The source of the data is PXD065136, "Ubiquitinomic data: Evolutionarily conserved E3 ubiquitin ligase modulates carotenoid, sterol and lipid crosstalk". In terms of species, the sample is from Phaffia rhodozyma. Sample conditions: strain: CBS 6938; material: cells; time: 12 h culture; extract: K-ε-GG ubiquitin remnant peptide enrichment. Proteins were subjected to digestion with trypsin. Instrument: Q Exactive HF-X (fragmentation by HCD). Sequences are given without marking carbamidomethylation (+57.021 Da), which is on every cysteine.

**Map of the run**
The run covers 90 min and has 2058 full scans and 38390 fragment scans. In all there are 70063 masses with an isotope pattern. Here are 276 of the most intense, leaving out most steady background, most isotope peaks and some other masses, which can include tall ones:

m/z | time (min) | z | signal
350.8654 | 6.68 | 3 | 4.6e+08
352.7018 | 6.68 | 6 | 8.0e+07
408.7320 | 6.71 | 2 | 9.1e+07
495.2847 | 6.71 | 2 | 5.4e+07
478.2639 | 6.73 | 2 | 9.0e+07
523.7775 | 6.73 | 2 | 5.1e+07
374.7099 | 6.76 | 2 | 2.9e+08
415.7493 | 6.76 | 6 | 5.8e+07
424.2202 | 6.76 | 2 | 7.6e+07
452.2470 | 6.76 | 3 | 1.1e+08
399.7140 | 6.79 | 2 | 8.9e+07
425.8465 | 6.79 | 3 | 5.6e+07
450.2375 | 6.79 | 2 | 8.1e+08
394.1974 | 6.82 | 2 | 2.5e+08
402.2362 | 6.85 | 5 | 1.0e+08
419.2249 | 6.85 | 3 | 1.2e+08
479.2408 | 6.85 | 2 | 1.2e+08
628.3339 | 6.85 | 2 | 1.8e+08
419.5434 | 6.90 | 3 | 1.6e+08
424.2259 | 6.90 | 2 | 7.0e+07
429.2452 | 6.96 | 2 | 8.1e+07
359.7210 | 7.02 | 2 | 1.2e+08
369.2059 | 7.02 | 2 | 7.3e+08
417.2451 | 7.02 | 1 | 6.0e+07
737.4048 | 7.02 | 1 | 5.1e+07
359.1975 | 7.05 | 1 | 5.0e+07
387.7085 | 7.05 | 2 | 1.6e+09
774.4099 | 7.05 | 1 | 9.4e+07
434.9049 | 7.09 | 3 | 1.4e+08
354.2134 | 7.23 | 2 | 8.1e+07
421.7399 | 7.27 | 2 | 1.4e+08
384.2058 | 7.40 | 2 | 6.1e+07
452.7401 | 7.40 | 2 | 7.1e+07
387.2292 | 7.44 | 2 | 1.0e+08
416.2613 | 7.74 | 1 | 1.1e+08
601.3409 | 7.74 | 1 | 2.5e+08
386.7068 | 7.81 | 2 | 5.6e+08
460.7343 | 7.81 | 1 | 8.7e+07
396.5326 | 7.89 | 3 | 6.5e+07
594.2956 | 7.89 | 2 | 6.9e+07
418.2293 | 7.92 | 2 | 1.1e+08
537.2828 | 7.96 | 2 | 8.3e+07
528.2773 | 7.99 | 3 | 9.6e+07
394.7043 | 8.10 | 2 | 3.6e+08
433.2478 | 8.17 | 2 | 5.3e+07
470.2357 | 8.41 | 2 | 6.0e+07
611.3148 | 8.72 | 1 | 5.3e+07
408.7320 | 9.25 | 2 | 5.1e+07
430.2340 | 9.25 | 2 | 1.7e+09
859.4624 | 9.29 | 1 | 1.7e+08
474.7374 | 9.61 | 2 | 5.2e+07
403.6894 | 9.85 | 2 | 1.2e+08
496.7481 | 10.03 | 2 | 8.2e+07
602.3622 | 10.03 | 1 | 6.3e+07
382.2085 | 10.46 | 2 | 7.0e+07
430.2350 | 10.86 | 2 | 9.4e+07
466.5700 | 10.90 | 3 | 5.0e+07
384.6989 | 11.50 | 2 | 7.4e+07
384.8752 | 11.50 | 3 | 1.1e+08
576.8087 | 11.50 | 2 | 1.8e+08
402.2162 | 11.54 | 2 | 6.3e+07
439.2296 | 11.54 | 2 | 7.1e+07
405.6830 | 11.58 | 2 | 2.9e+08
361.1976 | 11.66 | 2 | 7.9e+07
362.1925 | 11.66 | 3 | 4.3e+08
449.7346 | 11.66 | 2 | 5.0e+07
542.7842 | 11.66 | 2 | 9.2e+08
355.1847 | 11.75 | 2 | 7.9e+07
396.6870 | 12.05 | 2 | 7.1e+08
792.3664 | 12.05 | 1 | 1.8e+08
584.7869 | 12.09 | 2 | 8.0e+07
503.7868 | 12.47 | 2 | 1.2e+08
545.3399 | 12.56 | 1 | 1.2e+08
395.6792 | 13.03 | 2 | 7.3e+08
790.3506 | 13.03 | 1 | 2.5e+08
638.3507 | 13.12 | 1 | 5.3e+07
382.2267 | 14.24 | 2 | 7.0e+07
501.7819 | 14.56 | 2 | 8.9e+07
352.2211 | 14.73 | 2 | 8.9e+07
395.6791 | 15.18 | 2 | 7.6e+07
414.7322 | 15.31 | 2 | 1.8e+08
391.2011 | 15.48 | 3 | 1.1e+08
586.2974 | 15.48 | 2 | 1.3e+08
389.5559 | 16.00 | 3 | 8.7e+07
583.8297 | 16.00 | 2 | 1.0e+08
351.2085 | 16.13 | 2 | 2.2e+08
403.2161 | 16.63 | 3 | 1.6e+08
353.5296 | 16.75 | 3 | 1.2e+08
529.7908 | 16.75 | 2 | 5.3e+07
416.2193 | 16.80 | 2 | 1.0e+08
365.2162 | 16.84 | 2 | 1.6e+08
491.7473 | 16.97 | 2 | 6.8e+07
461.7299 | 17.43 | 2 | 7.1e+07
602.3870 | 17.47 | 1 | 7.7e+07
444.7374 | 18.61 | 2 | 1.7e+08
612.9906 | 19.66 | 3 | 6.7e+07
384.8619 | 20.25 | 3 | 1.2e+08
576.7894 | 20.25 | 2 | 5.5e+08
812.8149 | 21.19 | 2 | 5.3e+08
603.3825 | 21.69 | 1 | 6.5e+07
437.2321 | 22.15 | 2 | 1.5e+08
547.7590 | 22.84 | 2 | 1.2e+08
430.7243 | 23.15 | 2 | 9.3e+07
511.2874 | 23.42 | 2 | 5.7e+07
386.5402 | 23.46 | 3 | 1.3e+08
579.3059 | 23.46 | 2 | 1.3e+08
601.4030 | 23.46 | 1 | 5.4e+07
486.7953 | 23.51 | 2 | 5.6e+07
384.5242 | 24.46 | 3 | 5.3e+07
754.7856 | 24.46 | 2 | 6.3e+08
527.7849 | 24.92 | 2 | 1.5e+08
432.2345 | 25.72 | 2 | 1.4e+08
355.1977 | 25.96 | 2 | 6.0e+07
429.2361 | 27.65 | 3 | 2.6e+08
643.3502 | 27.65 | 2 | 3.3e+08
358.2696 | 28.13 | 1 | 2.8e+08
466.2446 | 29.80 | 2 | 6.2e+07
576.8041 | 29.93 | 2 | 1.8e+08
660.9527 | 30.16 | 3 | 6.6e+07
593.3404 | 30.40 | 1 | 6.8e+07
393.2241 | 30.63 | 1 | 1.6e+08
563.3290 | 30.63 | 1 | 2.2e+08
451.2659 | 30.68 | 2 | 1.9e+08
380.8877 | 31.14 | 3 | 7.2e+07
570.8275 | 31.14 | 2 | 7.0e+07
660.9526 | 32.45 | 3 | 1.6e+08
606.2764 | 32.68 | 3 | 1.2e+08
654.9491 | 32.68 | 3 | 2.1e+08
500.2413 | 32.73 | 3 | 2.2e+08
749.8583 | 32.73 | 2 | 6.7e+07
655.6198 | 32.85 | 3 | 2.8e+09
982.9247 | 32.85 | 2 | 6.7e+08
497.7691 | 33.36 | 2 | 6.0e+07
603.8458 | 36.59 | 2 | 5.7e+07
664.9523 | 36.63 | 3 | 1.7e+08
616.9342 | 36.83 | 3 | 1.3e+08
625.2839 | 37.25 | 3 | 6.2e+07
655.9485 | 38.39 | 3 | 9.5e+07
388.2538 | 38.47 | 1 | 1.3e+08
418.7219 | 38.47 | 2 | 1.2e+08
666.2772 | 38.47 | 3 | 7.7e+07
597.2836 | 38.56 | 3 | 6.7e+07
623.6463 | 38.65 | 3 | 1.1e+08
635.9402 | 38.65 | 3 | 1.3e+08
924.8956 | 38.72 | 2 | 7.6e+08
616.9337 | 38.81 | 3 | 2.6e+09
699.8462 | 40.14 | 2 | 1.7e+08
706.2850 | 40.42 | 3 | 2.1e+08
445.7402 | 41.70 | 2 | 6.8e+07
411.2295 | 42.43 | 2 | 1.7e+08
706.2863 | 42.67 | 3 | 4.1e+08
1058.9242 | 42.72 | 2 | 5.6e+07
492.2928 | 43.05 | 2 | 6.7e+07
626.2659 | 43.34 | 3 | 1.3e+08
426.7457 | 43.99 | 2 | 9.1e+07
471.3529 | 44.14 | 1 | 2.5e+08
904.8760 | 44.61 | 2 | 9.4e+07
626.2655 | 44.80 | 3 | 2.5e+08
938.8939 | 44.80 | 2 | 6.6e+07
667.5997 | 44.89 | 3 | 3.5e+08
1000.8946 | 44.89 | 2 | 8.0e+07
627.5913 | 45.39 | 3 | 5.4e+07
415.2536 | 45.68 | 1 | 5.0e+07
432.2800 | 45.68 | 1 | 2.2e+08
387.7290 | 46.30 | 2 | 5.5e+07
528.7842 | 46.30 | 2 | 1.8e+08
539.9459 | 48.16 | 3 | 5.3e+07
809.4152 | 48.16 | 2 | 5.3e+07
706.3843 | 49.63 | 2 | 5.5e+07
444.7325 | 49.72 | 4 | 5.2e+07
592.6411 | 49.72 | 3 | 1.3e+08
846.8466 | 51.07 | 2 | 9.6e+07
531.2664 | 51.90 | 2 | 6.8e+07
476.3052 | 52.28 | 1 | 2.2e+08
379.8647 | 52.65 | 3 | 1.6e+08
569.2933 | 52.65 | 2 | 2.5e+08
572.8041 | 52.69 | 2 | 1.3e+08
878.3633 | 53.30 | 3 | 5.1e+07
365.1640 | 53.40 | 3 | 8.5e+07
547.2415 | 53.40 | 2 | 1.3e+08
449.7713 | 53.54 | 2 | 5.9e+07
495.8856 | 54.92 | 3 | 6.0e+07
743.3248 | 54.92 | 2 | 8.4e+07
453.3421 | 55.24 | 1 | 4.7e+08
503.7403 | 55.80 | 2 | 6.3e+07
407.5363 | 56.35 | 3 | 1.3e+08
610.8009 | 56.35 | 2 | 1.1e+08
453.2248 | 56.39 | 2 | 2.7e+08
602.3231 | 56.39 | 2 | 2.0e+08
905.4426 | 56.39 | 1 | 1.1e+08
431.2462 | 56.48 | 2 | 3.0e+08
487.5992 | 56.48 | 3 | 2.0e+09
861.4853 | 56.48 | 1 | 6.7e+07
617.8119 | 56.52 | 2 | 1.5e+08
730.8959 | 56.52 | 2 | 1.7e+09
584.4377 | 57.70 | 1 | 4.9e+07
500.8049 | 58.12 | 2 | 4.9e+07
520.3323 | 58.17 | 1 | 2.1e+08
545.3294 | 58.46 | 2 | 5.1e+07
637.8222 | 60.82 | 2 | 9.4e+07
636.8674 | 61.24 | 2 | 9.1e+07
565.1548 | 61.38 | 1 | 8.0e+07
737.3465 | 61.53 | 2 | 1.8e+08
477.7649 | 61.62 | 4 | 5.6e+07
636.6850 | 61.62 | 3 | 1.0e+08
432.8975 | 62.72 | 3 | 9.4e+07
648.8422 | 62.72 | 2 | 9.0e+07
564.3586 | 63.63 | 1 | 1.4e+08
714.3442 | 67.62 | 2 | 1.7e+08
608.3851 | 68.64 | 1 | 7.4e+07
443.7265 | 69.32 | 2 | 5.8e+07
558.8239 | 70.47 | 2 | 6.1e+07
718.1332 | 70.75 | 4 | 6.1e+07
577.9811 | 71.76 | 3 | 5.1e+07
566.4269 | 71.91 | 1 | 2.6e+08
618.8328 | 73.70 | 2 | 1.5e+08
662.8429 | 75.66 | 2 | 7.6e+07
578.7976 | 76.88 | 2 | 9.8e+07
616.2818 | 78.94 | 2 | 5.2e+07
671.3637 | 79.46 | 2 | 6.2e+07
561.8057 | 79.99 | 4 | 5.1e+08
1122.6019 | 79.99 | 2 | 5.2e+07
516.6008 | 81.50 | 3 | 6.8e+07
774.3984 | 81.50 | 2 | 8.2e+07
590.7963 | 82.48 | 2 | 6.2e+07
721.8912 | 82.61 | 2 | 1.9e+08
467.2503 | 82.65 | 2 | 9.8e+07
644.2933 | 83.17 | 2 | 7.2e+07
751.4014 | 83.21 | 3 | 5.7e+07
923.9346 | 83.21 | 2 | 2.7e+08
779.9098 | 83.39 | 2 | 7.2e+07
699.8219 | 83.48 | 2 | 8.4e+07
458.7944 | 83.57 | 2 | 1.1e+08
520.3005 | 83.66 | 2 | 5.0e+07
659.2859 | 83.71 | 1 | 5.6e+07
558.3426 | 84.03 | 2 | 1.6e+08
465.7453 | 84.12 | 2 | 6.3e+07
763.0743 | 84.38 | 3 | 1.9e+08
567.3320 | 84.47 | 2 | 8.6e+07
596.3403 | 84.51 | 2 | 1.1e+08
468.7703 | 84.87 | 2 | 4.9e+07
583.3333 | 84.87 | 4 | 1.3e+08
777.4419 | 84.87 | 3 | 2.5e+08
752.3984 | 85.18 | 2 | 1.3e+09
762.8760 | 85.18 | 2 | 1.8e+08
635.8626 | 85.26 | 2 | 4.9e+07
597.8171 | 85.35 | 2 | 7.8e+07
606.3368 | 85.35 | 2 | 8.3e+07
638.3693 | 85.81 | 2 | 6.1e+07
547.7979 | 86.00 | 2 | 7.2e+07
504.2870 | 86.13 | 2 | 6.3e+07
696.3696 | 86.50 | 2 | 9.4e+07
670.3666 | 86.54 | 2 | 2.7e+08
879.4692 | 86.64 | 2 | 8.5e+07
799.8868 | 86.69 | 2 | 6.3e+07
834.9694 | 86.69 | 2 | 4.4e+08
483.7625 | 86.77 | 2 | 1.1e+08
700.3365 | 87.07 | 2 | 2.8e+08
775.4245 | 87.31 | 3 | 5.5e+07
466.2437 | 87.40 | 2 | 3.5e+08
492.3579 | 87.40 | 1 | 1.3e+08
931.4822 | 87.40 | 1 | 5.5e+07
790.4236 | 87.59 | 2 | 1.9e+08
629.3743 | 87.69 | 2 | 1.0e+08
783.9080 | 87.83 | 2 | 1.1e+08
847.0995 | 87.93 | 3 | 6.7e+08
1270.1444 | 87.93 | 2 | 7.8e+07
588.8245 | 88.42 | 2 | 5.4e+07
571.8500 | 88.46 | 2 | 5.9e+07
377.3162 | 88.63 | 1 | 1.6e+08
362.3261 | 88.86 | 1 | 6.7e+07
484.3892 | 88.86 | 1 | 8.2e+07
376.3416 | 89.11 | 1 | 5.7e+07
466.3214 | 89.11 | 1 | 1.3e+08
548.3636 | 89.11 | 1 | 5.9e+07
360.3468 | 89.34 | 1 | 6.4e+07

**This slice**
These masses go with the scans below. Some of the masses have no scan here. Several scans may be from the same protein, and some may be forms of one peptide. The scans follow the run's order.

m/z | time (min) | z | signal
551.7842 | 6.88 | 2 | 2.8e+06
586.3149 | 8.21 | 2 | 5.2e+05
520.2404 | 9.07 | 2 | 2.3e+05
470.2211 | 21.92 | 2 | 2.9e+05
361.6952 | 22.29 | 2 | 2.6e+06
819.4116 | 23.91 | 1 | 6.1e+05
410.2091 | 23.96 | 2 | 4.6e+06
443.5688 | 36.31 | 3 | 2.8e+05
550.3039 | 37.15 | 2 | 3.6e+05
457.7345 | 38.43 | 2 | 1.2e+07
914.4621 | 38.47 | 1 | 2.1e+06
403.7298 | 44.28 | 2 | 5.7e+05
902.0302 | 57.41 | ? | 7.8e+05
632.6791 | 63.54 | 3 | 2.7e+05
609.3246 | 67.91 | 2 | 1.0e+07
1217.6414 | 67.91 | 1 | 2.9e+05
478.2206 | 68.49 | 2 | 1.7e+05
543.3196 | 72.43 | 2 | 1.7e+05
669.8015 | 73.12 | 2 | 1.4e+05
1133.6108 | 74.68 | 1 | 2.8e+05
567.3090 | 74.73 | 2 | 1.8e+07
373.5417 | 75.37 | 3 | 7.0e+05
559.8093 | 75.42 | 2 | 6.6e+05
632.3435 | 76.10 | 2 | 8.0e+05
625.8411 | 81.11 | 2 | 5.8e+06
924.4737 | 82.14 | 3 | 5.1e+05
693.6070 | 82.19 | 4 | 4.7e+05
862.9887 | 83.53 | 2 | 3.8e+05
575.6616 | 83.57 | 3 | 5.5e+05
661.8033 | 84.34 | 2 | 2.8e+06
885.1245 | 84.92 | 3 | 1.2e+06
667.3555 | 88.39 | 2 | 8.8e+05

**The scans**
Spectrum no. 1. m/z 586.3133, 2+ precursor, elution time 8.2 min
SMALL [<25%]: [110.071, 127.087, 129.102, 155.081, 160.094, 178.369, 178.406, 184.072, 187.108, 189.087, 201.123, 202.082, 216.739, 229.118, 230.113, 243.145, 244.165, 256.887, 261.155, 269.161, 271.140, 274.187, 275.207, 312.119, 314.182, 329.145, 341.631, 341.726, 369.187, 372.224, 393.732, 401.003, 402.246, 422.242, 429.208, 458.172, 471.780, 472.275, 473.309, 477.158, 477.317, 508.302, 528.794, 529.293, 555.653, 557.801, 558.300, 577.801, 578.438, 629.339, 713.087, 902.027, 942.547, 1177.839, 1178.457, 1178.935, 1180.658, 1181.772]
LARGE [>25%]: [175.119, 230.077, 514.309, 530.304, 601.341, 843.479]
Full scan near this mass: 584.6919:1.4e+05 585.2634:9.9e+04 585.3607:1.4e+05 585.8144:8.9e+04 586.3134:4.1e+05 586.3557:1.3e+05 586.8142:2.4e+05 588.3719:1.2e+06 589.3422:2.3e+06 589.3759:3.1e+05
What each peak is: 175.119 -> y1, 202.082 -> a2, 230.077 -> b2, 274.187 -> y2, 312.119 -> b3-17, 314.182 -> int K[GG]A, 329.145 -> b3, 402.246 -> y3, 422.242 -> y6(2+), 471.780 -> y7(2+), 529.293 -> y8(2+), 530.304 -> y4, 577.801 -> precursor-17(2+), 601.341 -> y5, 843.479 -> y6, 942.547 -> y7
Putative IDs:
- NDVK[GG]AQQVR (0.99)

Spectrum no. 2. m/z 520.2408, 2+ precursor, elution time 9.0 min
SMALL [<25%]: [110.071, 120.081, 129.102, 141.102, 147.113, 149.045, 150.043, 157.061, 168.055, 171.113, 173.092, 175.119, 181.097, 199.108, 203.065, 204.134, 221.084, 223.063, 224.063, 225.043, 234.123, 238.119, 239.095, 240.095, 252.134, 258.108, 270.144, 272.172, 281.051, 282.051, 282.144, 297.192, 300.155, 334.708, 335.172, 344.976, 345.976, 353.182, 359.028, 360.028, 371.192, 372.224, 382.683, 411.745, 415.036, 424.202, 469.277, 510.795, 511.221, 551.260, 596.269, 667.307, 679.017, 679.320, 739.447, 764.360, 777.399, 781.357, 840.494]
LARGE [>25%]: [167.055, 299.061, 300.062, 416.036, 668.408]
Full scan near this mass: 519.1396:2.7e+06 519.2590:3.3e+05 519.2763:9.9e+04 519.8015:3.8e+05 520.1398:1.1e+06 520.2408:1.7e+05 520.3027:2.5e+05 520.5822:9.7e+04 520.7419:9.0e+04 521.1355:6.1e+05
What each peak is: 129.102 -> y1-18, 147.113 -> y1, 157.061 -> b2-18, 258.108 -> b3-18, 335.172 -> y3, 382.683 -> y8(2+), 424.202 -> y9-18(2+), 596.269 -> y6, 667.307 -> y7, 764.360 -> y8
Putative IDs:
- SSTPASSSGMK (0.90)
Probably co-isolated: TPTAPAKPAGK (2+), giving 199.108 -> b2, 204.134 -> y2, 300.155 -> b3, 371.192 -> b4, 372.224 -> y4, 668.408 -> y7, 739.447 -> y8, 840.494 -> y9

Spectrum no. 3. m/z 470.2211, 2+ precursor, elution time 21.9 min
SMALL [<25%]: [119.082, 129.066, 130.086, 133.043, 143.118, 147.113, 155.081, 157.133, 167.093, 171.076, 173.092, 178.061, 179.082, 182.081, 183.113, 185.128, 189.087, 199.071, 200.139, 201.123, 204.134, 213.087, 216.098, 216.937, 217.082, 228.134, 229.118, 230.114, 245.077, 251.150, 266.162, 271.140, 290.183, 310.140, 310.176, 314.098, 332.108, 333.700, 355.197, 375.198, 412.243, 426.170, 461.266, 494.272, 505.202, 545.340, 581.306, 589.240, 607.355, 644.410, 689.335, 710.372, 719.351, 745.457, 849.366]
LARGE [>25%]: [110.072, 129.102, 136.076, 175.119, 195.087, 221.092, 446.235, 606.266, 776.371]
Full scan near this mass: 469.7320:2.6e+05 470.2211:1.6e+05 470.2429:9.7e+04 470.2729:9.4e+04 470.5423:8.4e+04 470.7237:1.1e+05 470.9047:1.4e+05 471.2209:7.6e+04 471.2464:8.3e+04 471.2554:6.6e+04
What each peak is: 129.102 -> y1-18, 130.086 -> y1-17, 133.043 -> Imm-C(cam), 136.076 -> Imm-Y, 147.113 -> y1, 204.134 -> y2, 221.092 -> b2, 375.198 -> y4, 446.235 -> y5, 589.240 -> y6-17, 606.266 -> y6, 719.351 -> y7, 776.371 -> y8
Putative IDs:
- YGICAGNGK (0.99)

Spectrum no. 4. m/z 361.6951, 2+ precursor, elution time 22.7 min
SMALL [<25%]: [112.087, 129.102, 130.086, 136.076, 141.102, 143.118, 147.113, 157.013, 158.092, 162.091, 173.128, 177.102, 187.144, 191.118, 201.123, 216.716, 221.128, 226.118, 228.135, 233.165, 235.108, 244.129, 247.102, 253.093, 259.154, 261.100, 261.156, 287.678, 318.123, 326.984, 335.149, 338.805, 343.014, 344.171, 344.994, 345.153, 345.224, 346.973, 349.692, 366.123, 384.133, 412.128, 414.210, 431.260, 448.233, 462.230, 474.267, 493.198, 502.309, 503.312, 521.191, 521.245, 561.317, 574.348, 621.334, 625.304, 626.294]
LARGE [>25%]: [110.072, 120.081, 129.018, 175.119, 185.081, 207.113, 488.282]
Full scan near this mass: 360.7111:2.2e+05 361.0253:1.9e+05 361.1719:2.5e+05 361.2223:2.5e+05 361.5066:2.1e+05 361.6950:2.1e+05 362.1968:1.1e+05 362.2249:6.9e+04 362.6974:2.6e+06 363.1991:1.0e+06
What each peak is: 120.081 -> Imm-F, 129.102 -> y1-18, 130.086 -> y1-17, 147.113 -> y1, 207.113 -> a2, 228.135 -> int GGI, 235.108 -> b2, 244.129 -> y2-17, 261.156 -> y2, 431.260 -> y4, 462.230 -> b5, 488.282 -> y5
Putative IDs:
- SFGGINK (0.50)
Probably co-isolated: HDMHLICR (3+), giving 175.119 -> y1, 253.093 -> b2, 335.149 -> y2, 384.133 -> b3, 448.233 -> y3, 521.191 -> b4, 561.317 -> y4

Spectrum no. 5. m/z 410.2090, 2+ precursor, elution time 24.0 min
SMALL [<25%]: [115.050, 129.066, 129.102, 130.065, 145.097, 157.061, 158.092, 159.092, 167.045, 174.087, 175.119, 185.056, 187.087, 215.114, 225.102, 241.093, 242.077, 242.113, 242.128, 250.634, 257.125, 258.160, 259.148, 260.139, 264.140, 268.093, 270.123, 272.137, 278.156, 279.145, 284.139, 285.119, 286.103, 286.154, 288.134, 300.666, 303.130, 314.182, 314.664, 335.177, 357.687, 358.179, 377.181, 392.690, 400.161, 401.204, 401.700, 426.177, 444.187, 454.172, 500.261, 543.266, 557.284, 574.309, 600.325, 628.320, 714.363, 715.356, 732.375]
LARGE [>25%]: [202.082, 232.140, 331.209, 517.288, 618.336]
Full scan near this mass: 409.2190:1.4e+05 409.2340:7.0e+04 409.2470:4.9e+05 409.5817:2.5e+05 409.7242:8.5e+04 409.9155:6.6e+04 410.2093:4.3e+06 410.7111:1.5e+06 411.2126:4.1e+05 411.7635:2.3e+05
What each peak is: 158.092 -> y1-17, 159.092 -> Imm-W, 174.087 -> a2, 175.119 -> y1, 185.056 -> b2-17, 202.082 -> b2, 215.114 -> y2-17, 232.140 -> y2, 250.634 -> y4-17(2+), 258.160 -> int WV-28, 259.148 -> y4(2+), 260.139 -> int TW-28, 270.123 -> int TW-18, 285.119 -> b3-18, 286.103 -> b3-17, 286.154 -> int WV, 288.134 -> int TW, 300.666 -> y5-18(2+), 303.130 -> b3, 314.182 -> y3-17, 331.209 -> y3, 357.687 -> y6-18(2+), 358.179 -> y6-17(2+), 401.204 -> precursor-18(2+), 401.700 -> precursor-17(2+), 500.261 -> y4-17, 517.288 -> y4, 600.325 -> y5-18, 618.336 -> y5, 714.363 -> y6-18, 715.356 -> y6-17, 732.375 -> y6
Putative IDs:
- SNTWVGR (0.99)

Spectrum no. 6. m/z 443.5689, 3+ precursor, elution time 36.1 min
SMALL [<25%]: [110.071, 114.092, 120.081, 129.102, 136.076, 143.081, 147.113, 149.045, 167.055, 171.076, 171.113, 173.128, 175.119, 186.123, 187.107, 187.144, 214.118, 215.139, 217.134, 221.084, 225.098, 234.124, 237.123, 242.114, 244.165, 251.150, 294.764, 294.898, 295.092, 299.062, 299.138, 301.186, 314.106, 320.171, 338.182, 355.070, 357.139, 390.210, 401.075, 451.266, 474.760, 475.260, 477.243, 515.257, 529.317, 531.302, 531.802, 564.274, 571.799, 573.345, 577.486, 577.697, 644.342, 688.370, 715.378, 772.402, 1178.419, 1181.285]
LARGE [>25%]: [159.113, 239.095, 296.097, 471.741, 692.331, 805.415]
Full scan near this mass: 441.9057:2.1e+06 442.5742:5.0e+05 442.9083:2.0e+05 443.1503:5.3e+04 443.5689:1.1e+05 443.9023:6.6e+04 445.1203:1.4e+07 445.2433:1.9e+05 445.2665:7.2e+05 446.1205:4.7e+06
What each peak is: 110.071 -> Imm-H, 159.113 -> a2, 175.119 -> y1, 187.107 -> b2, 320.171 -> int LSH-18, 338.182 -> int LSH, 390.210 -> y4, 451.266 -> int LSHL, 471.741 -> y9(2+), 477.243 -> y5, 515.257 -> y10(2+), 564.274 -> y6, 571.799 -> y11(2+), 692.331 -> y7, 805.415 -> y8
Putative IDs:
- SVLSHLQSSSGAR (0.99)

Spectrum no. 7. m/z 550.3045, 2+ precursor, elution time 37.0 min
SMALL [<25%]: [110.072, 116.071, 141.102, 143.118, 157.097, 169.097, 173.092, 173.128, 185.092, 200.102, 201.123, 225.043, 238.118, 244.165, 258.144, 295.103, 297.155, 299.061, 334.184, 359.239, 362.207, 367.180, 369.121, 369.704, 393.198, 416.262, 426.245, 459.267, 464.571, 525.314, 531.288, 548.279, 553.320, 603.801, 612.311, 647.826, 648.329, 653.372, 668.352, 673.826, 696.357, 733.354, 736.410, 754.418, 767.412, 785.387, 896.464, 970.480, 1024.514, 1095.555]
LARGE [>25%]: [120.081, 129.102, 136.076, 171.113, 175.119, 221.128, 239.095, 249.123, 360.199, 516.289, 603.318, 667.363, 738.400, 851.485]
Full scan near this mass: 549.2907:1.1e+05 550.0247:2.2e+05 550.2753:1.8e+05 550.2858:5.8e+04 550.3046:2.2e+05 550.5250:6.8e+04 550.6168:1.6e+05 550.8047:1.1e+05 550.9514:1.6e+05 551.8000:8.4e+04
What each peak is: 110.072 -> Imm-H, 120.081 -> Imm-F, 175.119 -> y1, 221.128 -> a2, 249.123 -> b2, 334.184 -> y6(2+), 359.239 -> y3, 362.207 -> b3, 369.704 -> y7(2+), 426.245 -> y8(2+), 667.363 -> y6, 738.400 -> y7, 851.485 -> y8
Putative IDs:
- TFLAGNHALR (0.99)
Probably co-isolated: VASPAQAQEVHDQLR (3+), giving 171.113 -> b2, 258.144 -> b3, 416.262 -> y3, 531.288 -> y4, 767.412 -> y6, 896.464 -> y7, 1024.514 -> y8, 1095.555 -> y9

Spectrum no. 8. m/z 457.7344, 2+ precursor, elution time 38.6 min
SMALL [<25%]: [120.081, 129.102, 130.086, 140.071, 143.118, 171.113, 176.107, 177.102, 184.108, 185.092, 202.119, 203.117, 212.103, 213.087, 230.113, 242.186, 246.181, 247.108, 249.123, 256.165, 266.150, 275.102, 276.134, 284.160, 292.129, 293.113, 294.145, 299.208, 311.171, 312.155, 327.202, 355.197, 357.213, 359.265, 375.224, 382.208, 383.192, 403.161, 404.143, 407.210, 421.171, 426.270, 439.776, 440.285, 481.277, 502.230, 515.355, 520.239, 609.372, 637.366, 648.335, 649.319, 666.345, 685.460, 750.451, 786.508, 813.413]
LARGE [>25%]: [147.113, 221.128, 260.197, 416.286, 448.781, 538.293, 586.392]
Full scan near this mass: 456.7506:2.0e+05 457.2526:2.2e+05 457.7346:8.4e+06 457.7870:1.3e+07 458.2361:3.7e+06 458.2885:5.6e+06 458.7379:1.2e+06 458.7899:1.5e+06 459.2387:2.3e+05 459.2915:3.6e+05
What each peak is: 120.081 -> Imm-F, 129.102 -> y1-18, 130.086 -> y1-17, 147.113 -> y1, 221.128 -> a2, 246.181 -> y2, 249.123 -> b2, 357.213 -> y3-18, 375.224 -> y3, 403.161 -> int QYE-18, 407.210 -> y6(2+), 421.171 -> int QYE, 520.239 -> int QYEV, 648.335 -> y5-18, 649.319 -> y5-17, 666.345 -> y5, 813.413 -> y6
Putative IDs:
- TFQYEVK (0.99)

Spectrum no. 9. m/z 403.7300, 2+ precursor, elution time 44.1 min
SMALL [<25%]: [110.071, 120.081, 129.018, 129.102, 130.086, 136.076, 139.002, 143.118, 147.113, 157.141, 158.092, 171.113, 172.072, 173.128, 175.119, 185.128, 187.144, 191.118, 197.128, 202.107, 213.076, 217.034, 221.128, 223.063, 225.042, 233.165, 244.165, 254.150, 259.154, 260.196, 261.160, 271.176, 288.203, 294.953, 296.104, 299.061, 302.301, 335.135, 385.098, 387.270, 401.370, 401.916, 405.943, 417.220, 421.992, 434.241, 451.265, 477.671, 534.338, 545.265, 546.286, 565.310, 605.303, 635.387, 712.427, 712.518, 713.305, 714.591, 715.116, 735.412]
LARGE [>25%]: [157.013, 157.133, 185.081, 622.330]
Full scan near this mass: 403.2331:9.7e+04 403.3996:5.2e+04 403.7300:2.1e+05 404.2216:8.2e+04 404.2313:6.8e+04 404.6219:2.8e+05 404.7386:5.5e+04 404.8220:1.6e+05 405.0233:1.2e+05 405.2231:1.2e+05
What each peak is: 136.076 -> Imm-Y, 143.118 -> int LG-28, 157.133 -> a2, 158.092 -> y1-17, 171.113 -> int LG, 172.072 -> int GN, 175.119 -> y1, 185.128 -> b2, 271.176 -> y2-17, 288.203 -> y2, 335.135 -> int GNY, 434.241 -> y3-17, 451.265 -> y3, 565.310 -> y4, 605.303 -> y5-17, 622.330 -> y5, 735.412 -> y6
Putative IDs:
- ALGNYLR (0.98)

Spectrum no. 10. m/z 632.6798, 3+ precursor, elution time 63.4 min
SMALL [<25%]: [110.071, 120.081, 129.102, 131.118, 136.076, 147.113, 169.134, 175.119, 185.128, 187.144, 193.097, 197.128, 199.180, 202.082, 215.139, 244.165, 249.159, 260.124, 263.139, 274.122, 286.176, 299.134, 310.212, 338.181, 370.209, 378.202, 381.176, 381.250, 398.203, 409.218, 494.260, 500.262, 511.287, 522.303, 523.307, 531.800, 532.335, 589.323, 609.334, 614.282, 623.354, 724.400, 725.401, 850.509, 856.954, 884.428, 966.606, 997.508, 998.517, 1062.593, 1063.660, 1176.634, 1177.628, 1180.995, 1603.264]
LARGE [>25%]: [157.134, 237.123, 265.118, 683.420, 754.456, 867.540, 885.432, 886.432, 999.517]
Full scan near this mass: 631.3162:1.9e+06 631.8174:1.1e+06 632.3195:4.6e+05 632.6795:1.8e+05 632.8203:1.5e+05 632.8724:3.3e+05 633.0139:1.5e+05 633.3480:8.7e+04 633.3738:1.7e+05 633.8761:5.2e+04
What each peak is: 110.071 -> Imm-H, 129.102 -> y1-18, 136.076 -> Imm-Y, 147.113 -> y1, 157.134 -> a2, 185.128 -> b2, 286.176 -> b3, 531.800 -> y9(2+), 609.334 -> y5, 850.509 -> y7, 1062.593 -> y9, 1176.634 -> y10, 1177.628 -> y10 13C
Putative IDs:
- ALTGTLYNPDLKPHLDK (0.90)
Probably co-isolated: SNPVLAPQIAVR (2+), giving 175.119 -> y1, 202.082 -> b2, 299.134 -> b3, 398.203 -> b4, 511.287 -> b5, 683.420 -> y6, 754.456 -> y7, 867.540 -> y8, 966.606 -> y9, 1063.660 -> y10

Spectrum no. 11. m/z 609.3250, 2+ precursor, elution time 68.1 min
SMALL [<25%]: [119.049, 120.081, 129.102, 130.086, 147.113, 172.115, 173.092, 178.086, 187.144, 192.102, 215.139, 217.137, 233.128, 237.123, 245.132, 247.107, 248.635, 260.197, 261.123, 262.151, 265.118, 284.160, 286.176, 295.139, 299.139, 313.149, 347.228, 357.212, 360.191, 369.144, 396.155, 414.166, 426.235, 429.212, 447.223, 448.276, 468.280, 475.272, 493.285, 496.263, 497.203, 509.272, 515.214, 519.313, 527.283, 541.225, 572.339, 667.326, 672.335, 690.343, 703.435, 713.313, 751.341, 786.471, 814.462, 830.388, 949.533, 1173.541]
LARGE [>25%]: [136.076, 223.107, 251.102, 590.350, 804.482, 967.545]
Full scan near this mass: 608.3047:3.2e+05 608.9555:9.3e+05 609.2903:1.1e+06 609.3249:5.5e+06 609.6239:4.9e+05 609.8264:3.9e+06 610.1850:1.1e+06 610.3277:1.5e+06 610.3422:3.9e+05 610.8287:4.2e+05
What each peak is: 129.102 -> y1-18, 130.086 -> y1-17, 136.076 -> Imm-Y, 147.113 -> y1, 173.092 -> int AT, 187.144 -> int TL-28, 215.139 -> int TL, 223.107 -> a2, 237.123 -> int YT-28, 247.107 -> int YT-18, 251.102 -> b2, 260.197 -> y2, 265.118 -> int YT, 286.176 -> int TLA, 347.228 -> y3, 357.212 -> int TLAA, 396.155 -> b3-18, 414.166 -> b3, 448.276 -> y4, 475.272 -> y9-18(2+), 497.203 -> b4-18, 515.214 -> b4, 519.313 -> y5, 572.339 -> y6-18, 590.350 -> y6, 703.435 -> y7, 786.471 -> y8-18, 804.482 -> y8, 949.533 -> y9-18, 967.545 -> y9
Putative IDs:
- SYYTLAATSIK (0.99)

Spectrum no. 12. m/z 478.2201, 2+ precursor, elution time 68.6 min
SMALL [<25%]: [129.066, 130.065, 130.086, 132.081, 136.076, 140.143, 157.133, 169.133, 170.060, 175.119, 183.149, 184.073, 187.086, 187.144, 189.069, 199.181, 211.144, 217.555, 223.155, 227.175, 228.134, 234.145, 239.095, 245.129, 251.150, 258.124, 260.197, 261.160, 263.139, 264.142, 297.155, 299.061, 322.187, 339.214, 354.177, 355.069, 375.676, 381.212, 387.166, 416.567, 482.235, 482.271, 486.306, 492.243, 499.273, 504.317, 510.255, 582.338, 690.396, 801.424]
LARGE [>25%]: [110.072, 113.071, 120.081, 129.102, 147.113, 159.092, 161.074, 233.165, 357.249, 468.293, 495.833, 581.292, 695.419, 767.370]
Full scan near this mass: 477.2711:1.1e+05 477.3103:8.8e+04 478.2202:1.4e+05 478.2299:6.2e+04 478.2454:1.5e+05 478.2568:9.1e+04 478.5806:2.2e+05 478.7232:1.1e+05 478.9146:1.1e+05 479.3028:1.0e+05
What each peak is: 120.081 -> Imm-F, 129.102 -> y1-18, 130.086 -> y1-17, 147.113 -> y1, 159.092 -> Imm-W, 161.074 -> a2, 189.069 -> b2, 234.145 -> y2, 375.676 -> y6-17(2+), 381.212 -> y3, 387.166 -> int WAE, 492.243 -> y4-18, 510.255 -> y4, 581.292 -> y5, 767.370 -> y6
Putative IDs:
- GMWAEFSK (0.99)

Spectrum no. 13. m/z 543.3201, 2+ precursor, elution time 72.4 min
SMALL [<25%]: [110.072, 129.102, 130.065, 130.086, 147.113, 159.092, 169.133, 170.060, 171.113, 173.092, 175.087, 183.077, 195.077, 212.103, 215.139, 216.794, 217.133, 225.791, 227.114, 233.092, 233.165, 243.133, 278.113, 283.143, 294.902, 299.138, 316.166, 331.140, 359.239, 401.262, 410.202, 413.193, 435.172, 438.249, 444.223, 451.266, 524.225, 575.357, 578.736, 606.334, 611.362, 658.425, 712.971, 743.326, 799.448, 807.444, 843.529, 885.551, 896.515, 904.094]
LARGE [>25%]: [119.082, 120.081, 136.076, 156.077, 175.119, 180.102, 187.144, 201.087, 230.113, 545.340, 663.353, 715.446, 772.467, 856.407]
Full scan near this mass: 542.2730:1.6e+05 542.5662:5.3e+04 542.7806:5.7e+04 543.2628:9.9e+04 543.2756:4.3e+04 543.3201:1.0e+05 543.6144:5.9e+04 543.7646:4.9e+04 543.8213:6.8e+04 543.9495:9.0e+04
What each peak is: 173.092 -> a2, 175.119 -> y1, 183.077 -> b2-18, 201.087 -> b2, 359.239 -> y3, 410.202 -> b5-18, 545.340 -> y5, 658.425 -> y6, 715.446 -> y7, 772.467 -> y8, 885.551 -> y9
Putative IDs:
- EALGGLSVAIR (0.99)

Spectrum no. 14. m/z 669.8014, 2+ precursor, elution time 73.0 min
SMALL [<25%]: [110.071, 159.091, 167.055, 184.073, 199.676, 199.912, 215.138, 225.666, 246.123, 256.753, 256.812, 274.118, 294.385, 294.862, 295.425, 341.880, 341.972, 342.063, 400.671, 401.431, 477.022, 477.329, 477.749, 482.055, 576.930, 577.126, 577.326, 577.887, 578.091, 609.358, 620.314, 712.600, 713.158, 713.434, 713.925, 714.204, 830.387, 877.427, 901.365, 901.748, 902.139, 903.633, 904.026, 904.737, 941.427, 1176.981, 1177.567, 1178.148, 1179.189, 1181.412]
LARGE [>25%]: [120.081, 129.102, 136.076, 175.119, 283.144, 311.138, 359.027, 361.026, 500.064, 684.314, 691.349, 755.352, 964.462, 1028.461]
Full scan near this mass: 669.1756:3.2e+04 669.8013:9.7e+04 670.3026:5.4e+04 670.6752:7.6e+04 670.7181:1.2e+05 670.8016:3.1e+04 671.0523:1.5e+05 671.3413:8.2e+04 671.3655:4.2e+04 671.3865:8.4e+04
What each peak is: 120.081 -> Imm-F, 136.076 -> Imm-Y, 159.091 -> Imm-W, 175.119 -> y1, 283.144 -> a2, 311.138 -> b2, 620.314 -> y5-64, 684.314 -> y5, 691.349 -> y6-64, 755.352 -> y6, 877.427 -> y7-64, 941.427 -> y7, 964.462 -> y8-64, 1028.461 -> y8
Putative IDs:
- YFSWAAM[Oxidation]QYR (0.99)

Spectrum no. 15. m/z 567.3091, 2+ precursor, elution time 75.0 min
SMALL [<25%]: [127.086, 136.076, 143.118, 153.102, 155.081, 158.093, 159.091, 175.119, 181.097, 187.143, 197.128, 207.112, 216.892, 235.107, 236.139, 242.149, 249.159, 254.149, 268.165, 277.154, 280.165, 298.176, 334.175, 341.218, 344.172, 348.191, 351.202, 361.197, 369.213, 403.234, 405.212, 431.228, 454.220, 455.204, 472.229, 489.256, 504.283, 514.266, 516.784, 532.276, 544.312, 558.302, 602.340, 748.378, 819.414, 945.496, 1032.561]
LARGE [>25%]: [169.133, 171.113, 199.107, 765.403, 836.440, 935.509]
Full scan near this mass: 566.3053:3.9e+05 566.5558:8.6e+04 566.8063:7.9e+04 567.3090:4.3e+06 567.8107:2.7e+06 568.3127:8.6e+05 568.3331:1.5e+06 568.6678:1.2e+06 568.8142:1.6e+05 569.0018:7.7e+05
What each peak is: 136.076 -> Imm-Y, 158.093 -> y1-17, 159.091 -> Imm-W, 169.133 -> int PV-28, 171.113 -> a2, 175.119 -> y1, 181.097 -> b2-18, 197.128 -> int PV, 199.107 -> b2, 207.112 -> int AY-28, 235.107 -> int AY, 242.149 -> int IQ, 249.159 -> int YI-28, 268.165 -> int PVA, 277.154 -> int YI, 280.165 -> b3-18, 298.176 -> b3, 334.175 -> int VAY, 341.218 -> a4, 344.172 -> y2-17, 348.191 -> int AYI, 351.202 -> b4-18, 361.197 -> y2, 369.213 -> b4, 405.212 -> int YIQ, 431.228 -> int PVAY, 472.229 -> y3-17, 489.256 -> y3, 504.283 -> a5, 514.266 -> b5-18, 516.784 -> y8(2+), 532.276 -> b5, 544.312 -> int PVAYI, 558.302 -> precursor-18(2+), 602.340 -> y4, 748.378 -> y5-17, 765.403 -> y5, 819.414 -> y6-17, 836.440 -> y6, 935.509 -> y7, 1032.561 -> y8
Putative IDs:
- TPVAYIQWR (0.99)

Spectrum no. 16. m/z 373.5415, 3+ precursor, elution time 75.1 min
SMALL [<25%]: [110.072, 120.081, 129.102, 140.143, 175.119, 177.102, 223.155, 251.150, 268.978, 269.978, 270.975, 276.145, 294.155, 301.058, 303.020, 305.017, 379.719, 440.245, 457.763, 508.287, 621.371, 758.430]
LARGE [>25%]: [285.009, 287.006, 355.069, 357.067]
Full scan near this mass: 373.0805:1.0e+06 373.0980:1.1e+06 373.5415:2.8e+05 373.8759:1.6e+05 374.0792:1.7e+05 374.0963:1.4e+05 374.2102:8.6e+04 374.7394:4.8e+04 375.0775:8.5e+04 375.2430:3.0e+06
What each peak is: 110.072 -> Imm-H, 120.081 -> Imm-F, 175.119 -> y1, 177.102 -> a2, 379.719 -> y6(2+), 457.763 -> y8(2+), 508.287 -> y4, 621.371 -> y5, 758.430 -> y6
Putative IDs:
- GFGVHISFVR (0.90)

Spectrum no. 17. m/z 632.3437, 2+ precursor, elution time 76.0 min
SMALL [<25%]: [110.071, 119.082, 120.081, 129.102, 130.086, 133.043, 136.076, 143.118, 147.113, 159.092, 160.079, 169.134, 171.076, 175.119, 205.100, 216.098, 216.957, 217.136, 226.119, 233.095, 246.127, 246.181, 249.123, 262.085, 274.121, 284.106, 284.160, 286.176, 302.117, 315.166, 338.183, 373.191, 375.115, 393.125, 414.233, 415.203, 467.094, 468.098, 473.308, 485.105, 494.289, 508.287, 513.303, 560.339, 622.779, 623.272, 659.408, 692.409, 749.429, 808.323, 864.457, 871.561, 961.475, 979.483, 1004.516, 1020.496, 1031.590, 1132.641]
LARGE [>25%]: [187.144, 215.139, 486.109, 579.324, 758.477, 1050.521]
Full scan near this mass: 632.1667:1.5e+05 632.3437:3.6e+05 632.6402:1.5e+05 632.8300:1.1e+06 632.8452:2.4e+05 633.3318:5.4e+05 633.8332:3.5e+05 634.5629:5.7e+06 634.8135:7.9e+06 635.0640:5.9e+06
What each peak is: 129.102 -> y1-18, 130.086 -> y1-17, 133.043 -> Imm-C(cam), 147.113 -> y1, 205.100 -> a2, 233.095 -> b2, 246.181 -> y2, 375.115 -> b3-18, 393.125 -> b3, 473.308 -> y4, 560.339 -> y5, 659.408 -> y6, 758.477 -> y7, 871.561 -> y8, 1031.590 -> y9, 1132.641 -> y10
Putative IDs:
- MTCIVVSNLVK (0.99)

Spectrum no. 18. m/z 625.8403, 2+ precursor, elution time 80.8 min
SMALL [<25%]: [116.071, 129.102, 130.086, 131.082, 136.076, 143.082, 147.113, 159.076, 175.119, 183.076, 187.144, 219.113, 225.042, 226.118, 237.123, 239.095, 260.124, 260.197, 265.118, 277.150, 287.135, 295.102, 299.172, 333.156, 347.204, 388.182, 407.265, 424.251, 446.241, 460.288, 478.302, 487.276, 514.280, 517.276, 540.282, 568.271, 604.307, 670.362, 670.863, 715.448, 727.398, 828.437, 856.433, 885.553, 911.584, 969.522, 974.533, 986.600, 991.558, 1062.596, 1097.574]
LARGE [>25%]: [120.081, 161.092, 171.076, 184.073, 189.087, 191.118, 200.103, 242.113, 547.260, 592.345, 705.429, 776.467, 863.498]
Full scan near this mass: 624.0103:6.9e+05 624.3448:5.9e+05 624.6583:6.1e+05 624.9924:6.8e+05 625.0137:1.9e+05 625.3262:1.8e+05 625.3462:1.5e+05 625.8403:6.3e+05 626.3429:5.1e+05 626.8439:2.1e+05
What each peak is: 120.081 -> Imm-F, 129.102 -> y1-18, 130.086 -> y1-17, 131.082 -> int SA-28, 147.113 -> y1, 159.076 -> int SA, 161.092 -> a2, 171.076 -> b2-18, 189.087 -> b2, 191.118 -> int AF-28, 200.103 -> int AQ, 219.113 -> int AF, 242.113 -> b3-18, 260.124 -> b3, 260.197 -> y2, 287.135 -> int SAQ, 299.172 -> int ALN, 333.156 -> int NAF, 388.182 -> b4, 407.265 -> y3, 446.241 -> int LNAF, 460.288 -> y4-18, 478.302 -> y4, 487.276 -> y9-18(2+), 592.345 -> y5, 705.429 -> y6, 776.467 -> y7, 863.498 -> y8, 974.533 -> y9-17, 991.558 -> y9, 1062.596 -> y10
Putative IDs:
- TSAQSALNAFIK (0.99)

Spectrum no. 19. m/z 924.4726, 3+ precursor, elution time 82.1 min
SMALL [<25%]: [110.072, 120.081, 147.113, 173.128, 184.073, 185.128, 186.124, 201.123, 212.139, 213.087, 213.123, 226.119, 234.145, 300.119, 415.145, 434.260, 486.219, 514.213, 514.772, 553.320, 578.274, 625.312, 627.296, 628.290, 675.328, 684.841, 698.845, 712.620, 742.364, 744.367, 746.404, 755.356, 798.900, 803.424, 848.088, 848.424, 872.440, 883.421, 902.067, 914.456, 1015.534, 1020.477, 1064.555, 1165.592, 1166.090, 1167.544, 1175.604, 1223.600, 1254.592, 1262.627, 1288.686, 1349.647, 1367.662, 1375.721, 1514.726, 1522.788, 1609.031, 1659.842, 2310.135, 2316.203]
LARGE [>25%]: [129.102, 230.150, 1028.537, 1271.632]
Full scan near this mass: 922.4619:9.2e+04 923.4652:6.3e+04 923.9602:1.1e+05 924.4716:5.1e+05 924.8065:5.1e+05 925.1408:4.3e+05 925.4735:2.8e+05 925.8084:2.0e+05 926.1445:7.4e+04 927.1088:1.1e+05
What each peak is: 110.072 -> Imm-H, 120.081 -> Imm-F, 129.102 -> y1-18, 147.113 -> y1, 173.128 -> int SL-28, 201.123 -> int SL, 212.139 -> b2-18, 213.087 -> int PD, 213.123 -> b2-17, 226.119 -> int PQ, 230.150 -> b2, 234.145 -> y2, 300.119 -> int PDS, 415.145 -> int PDSD, 434.260 -> y4, 514.213 -> int PDSDV, 514.772 -> y10(2+), 625.312 -> b11(2+), 627.296 -> int PDSDVI, 698.845 -> b12(2+), 742.364 -> b13(2+), 746.404 -> y7, 798.900 -> b14(2+), 803.424 -> y8, 848.088 -> y23(3+), 848.424 -> y23(3+) 13C, 872.440 -> b15(2+), 914.456 -> y9-17, 1028.537 -> y10, 1064.555 -> y19(2+), 1165.592 -> y21(2+), 1175.604 -> y11, 1262.627 -> y23-18(2+), 1271.632 -> y23(2+), 1288.686 -> y12, 1375.721 -> y13, 1522.788 -> y14, 1659.842 -> y15
Putative IDs:
- TKPDSDVIQQHFSLFPQGPSQSLSK (0.99)

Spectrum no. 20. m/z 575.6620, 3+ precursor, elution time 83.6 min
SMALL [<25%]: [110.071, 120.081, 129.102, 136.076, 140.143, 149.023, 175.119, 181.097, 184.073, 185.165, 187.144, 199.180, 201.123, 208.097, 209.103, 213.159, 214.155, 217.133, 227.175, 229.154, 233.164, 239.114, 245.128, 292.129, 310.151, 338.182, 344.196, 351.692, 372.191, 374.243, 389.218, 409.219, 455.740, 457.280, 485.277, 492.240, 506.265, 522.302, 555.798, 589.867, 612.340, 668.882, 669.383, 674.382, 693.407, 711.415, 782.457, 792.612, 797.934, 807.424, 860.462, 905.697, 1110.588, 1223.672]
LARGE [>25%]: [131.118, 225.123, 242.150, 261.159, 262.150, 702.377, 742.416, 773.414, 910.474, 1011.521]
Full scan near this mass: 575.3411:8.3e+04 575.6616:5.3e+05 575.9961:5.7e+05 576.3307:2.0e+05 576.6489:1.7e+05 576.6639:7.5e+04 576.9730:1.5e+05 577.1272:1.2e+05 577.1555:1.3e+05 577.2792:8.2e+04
What each peak is: 110.071 -> Imm-H, 120.081 -> Imm-F, 175.119 -> y1, 185.165 -> int IV-28, 199.180 -> int LI-28, 201.123 -> int VT, 209.103 -> int HA, 213.159 -> int IV, 214.155 -> a2, 225.123 -> b2-17, 227.175 -> int LI, 233.164 -> int FL-28, 239.114 -> int TH, 242.150 -> b2, 261.159 -> int FL, 262.150 -> y2, 310.151 -> int THA, 338.182 -> int VTH, 351.692 -> y6(2+), 372.191 -> b3-17, 374.243 -> int FLI, 389.218 -> b3, 409.219 -> int VTHA, 455.740 -> y8(2+), 485.277 -> b4-17, 492.240 -> y4, 506.265 -> y9(2+), 555.798 -> y10(2+), 612.340 -> y11(2+), 668.882 -> y12(2+), 669.383 -> y12(2+) 13C, 702.377 -> y6, 742.416 -> y13(2+), 773.414 -> y7, 797.934 -> y14-17(2+), 910.474 -> y8, 1011.521 -> y9, 1110.588 -> y10, 1223.672 -> y11
Putative IDs:
- LQFLIVTHAPLTESR (0.99)

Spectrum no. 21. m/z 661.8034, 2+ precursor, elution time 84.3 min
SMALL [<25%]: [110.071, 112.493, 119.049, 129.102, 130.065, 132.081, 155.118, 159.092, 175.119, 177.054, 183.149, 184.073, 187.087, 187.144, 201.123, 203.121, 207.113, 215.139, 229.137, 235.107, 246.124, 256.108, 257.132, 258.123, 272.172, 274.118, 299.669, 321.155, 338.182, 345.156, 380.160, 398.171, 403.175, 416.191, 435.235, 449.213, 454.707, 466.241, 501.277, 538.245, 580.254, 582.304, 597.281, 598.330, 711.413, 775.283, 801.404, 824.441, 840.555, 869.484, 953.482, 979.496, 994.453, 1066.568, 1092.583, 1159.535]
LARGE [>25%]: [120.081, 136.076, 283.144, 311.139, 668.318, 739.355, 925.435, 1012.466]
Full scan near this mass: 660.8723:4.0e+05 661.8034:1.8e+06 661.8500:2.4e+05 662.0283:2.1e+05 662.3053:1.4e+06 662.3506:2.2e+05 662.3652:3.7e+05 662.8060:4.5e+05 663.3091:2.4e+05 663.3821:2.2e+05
Relative to scan 14, this peptide measures about 16.00 Da lighter. Recurring here: scan 14's b2 and y1. Moved by the same mass: scan 14's y5 to 668.318, y6 to 739.355, y7 to 925.435, y8 to 1012.466.
What each peak is: 120.081 -> Imm-F, 136.076 -> Imm-Y, 159.092 -> Imm-W, 175.119 -> y1, 207.113 -> int FS-28, 235.107 -> int FS, 246.124 -> int SW-28, 256.108 -> int SW-18, 258.123 -> int WA, 274.118 -> int SW, 283.144 -> a2, 311.139 -> b2, 321.155 -> y2-17, 338.182 -> y2, 345.156 -> int SWA, 380.160 -> b3-18, 398.171 -> b3, 416.191 -> int SWAA, 449.213 -> y3-17, 454.707 -> y7-17(2+), 466.241 -> y3, 580.254 -> y4-17, 597.281 -> y4, 668.318 -> y5, 739.355 -> y6, 925.435 -> y7, 994.453 -> y8-18, 1012.466 -> y8, 1159.535 -> y9
Putative IDs:
- YFSWAAMQYR (0.99)

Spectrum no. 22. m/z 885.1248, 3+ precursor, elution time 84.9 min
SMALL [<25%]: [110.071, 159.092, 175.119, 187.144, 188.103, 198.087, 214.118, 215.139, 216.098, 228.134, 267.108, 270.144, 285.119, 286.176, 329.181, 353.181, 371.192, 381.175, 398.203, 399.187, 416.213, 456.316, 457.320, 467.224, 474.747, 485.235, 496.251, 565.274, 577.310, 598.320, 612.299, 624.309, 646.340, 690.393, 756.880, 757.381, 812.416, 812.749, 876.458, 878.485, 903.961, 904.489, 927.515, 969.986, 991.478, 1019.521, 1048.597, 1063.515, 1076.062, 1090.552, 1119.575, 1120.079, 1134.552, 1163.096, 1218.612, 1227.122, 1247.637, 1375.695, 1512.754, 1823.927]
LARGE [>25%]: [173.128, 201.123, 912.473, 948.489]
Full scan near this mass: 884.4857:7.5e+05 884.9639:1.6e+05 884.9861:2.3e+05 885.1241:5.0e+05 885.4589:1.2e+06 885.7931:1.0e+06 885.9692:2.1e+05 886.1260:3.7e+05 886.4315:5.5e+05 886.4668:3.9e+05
What each peak is: 110.071 -> Imm-H, 173.128 -> a2, 175.119 -> y1, 187.144 -> int TL-28, 188.103 -> int QS-28, 198.087 -> int QS-18, 201.123 -> b2, 215.139 -> int TL, 216.098 -> int QS, 228.134 -> int VQ, 329.181 -> b3, 398.203 -> b4-18, 399.187 -> b4-17, 416.213 -> b4, 474.747 -> y8(2+), 485.235 -> b5-18, 496.251 -> y4, 577.310 -> int PTLHQ, 598.320 -> b6-18, 624.309 -> y5, 690.393 -> int PTLHQL, 756.880 -> y13(2+), 757.381 -> y13(2+) 13C, 812.416 -> b8-18, 903.961 -> y16-17(2+), 912.473 -> y16(2+), 948.489 -> y8, 969.986 -> y17(2+), 1019.521 -> y18(2+), 1063.515 -> y9, 1076.062 -> y19(2+), 1119.575 -> y20(2+), 1120.079 -> y20(2+) 13C, 1134.552 -> y10, 1163.096 -> y21(2+), 1218.612 -> y22-17(2+), 1227.122 -> y22(2+), 1247.637 -> y11, 1375.695 -> y12, 1512.754 -> y13, 1823.927 -> y16
Putative IDs:
- TVQSSIVDPTLHQLADPNLQSSFR (0.99)

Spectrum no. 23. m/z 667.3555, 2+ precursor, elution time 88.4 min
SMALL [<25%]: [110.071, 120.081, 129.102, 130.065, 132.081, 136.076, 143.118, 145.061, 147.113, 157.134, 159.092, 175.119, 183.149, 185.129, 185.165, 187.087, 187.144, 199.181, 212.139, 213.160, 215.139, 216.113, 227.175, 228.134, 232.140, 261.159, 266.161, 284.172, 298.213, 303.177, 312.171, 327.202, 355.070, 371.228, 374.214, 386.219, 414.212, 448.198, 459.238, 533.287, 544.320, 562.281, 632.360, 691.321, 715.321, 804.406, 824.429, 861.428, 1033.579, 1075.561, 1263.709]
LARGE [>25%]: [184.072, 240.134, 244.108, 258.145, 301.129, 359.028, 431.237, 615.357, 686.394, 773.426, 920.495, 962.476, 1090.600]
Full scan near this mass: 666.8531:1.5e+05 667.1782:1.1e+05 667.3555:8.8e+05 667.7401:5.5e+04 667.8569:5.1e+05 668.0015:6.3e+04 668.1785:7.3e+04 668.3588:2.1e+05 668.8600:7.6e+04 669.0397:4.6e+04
What each peak is: 120.081 -> Imm-F, 157.134 -> int AL-28, 159.092 -> Imm-W, 175.119 -> y1, 185.129 -> int AL, 216.113 -> a2, 232.140 -> y2, 244.108 -> b2, 261.159 -> int LF, 301.129 -> b3, 303.177 -> y3, 374.214 -> y4, 386.219 -> a4, 414.212 -> b4, 431.237 -> y5, 544.320 -> y6, 615.357 -> y7, 686.394 -> y8, 773.426 -> y9, 920.495 -> y10, 1033.579 -> y11, 1090.600 -> y12
Putative IDs:
- GWGLFSAALGAAGR (0.99)

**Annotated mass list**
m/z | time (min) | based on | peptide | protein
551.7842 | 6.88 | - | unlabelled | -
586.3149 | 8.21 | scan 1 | NDVK[GG]AQQVR | Mrna export factor elf1 (A0A0F7SXJ0)
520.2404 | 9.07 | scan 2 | SSTPASSSGMK | Uncharacterized protein (A0A0F7SNZ8)
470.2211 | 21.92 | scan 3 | YGICAGNGK | Mrna export factor elf1 (A0A0F7SXJ0)
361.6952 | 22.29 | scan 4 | SFGGINK (only a guess) | Uncharacterized protein (A0A0F7SNZ8), if the peptide is right
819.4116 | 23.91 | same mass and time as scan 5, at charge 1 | SNTWVGR | Mrna export factor elf1 (A0A0F7SXJ0)
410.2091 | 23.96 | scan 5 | SNTWVGR | Mrna export factor elf1 (A0A0F7SXJ0)
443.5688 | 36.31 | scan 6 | SVLSHLQSSSGAR | Uncharacterized protein (A0A0F7SNZ8)
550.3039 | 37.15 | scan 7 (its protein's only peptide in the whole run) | TFLAGNHALR | Uncharacterized protein (A0A0F7SMI4) (rests on one peptide)
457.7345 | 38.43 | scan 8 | TFQYEVK | Mrna export factor elf1 (A0A0F7SXJ0)
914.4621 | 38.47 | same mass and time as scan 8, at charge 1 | TFQYEVK | Mrna export factor elf1 (A0A0F7SXJ0)
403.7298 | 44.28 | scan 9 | ALGNYLR | Mrna export factor elf1 (A0A0F7SXJ0)
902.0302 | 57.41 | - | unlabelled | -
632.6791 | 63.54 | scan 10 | ALTGTLYNPDLKPHLDK | Mrna export factor elf1 (A0A0F7SXJ0)
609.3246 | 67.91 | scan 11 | SYYTLAATSIK | Mrna export factor elf1 (A0A0F7SXJ0)
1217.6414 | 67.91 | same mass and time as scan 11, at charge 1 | SYYTLAATSIK | Mrna export factor elf1 (A0A0F7SXJ0)
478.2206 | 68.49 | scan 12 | GMWAEFSK | Thioredoxin-like fold (A0A0F7SXF3)
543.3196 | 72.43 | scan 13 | EALGGLSVAIR | Mrna export factor elf1 (A0A0F7SXJ0)
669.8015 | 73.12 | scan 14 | YFSWAAM[Oxidation]QYR | ADP-ribosylation factor GTPase activator (A0A0F7SJ67)
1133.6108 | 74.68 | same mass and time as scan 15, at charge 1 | TPVAYIQWR | Mrna export factor elf1 (A0A0F7SXJ0)
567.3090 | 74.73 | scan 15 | TPVAYIQWR | Mrna export factor elf1 (A0A0F7SXJ0)
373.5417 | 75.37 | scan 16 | GFGVHISFVR | ADP-ribosylation factor GTPase activator (A0A0F7SJ67)
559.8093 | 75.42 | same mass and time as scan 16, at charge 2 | GFGVHISFVR | ADP-ribosylation factor GTPase activator (A0A0F7SJ67)
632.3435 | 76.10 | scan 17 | MTCIVVSNLVK | Mrna export factor elf1 (A0A0F7SXJ0)
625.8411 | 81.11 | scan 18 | TSAQSALNAFIK | Mrna export factor elf1 (A0A0F7SXJ0)
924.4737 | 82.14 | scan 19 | TKPDSDVIQQHFSLFPQGPSQSLSK | Thioredoxin-like fold (A0A0F7SXF3)
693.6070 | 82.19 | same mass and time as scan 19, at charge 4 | TKPDSDVIQQHFSLFPQGPSQSLSK | Thioredoxin-like fold (A0A0F7SXF3)
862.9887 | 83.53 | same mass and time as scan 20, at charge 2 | LQFLIVTHAPLTESR | Thioredoxin-like fold (A0A0F7SXF3)
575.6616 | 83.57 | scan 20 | LQFLIVTHAPLTESR | Thioredoxin-like fold (A0A0F7SXF3)
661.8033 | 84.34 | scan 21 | YFSWAAMQYR | ADP-ribosylation factor GTPase activator (A0A0F7SJ67)
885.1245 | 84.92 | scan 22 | TVQSSIVDPTLHQLADPNLQSSFR | ADP-ribosylation factor GTPase activator (A0A0F7SJ67)
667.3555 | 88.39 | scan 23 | GWGLFSAALGAAGR | ADP-ribosylation factor GTPase activator (A0A0F7SJ67)

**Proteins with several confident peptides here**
- Scans 1, 3, 5, 8, 9, 10, 11, 13, 15, 17 and 18: 11 peptides of Mrna export factor elf1 (A0A0F7SXJ0, Phaffia rhodozyma). These scans cover residues 104-115, 193-209, 262-272, 399-405, 475-483, 657-667, 771-779, 830-836, 844-850, 940-950 and 1049-1057 of its 1079 residues.
- Scans 2 and 6: 2 peptides of Uncharacterized protein (A0A0F7SNZ8, Phaffia rhodozyma). These scans cover residues 194-206 and 218-228 of its 307 residues. Scan 4 may belong here too.
- Scans 12, 19 and 20: 3 peptides of Thioredoxin-like fold (A0A0F7SXF3, Phaffia rhodozyma). These scans cover residues 85-99, 120-144 and 161-168 of its 224 residues.
- Scans 14, 16, 21, 22 and 23: 4 peptides of ADP-ribosylation factor GTPase activator (A0A0F7SJ67, Phaffia rhodozyma). These scans cover residues 51-60, 106-115 and 299-336 of its 454 residues.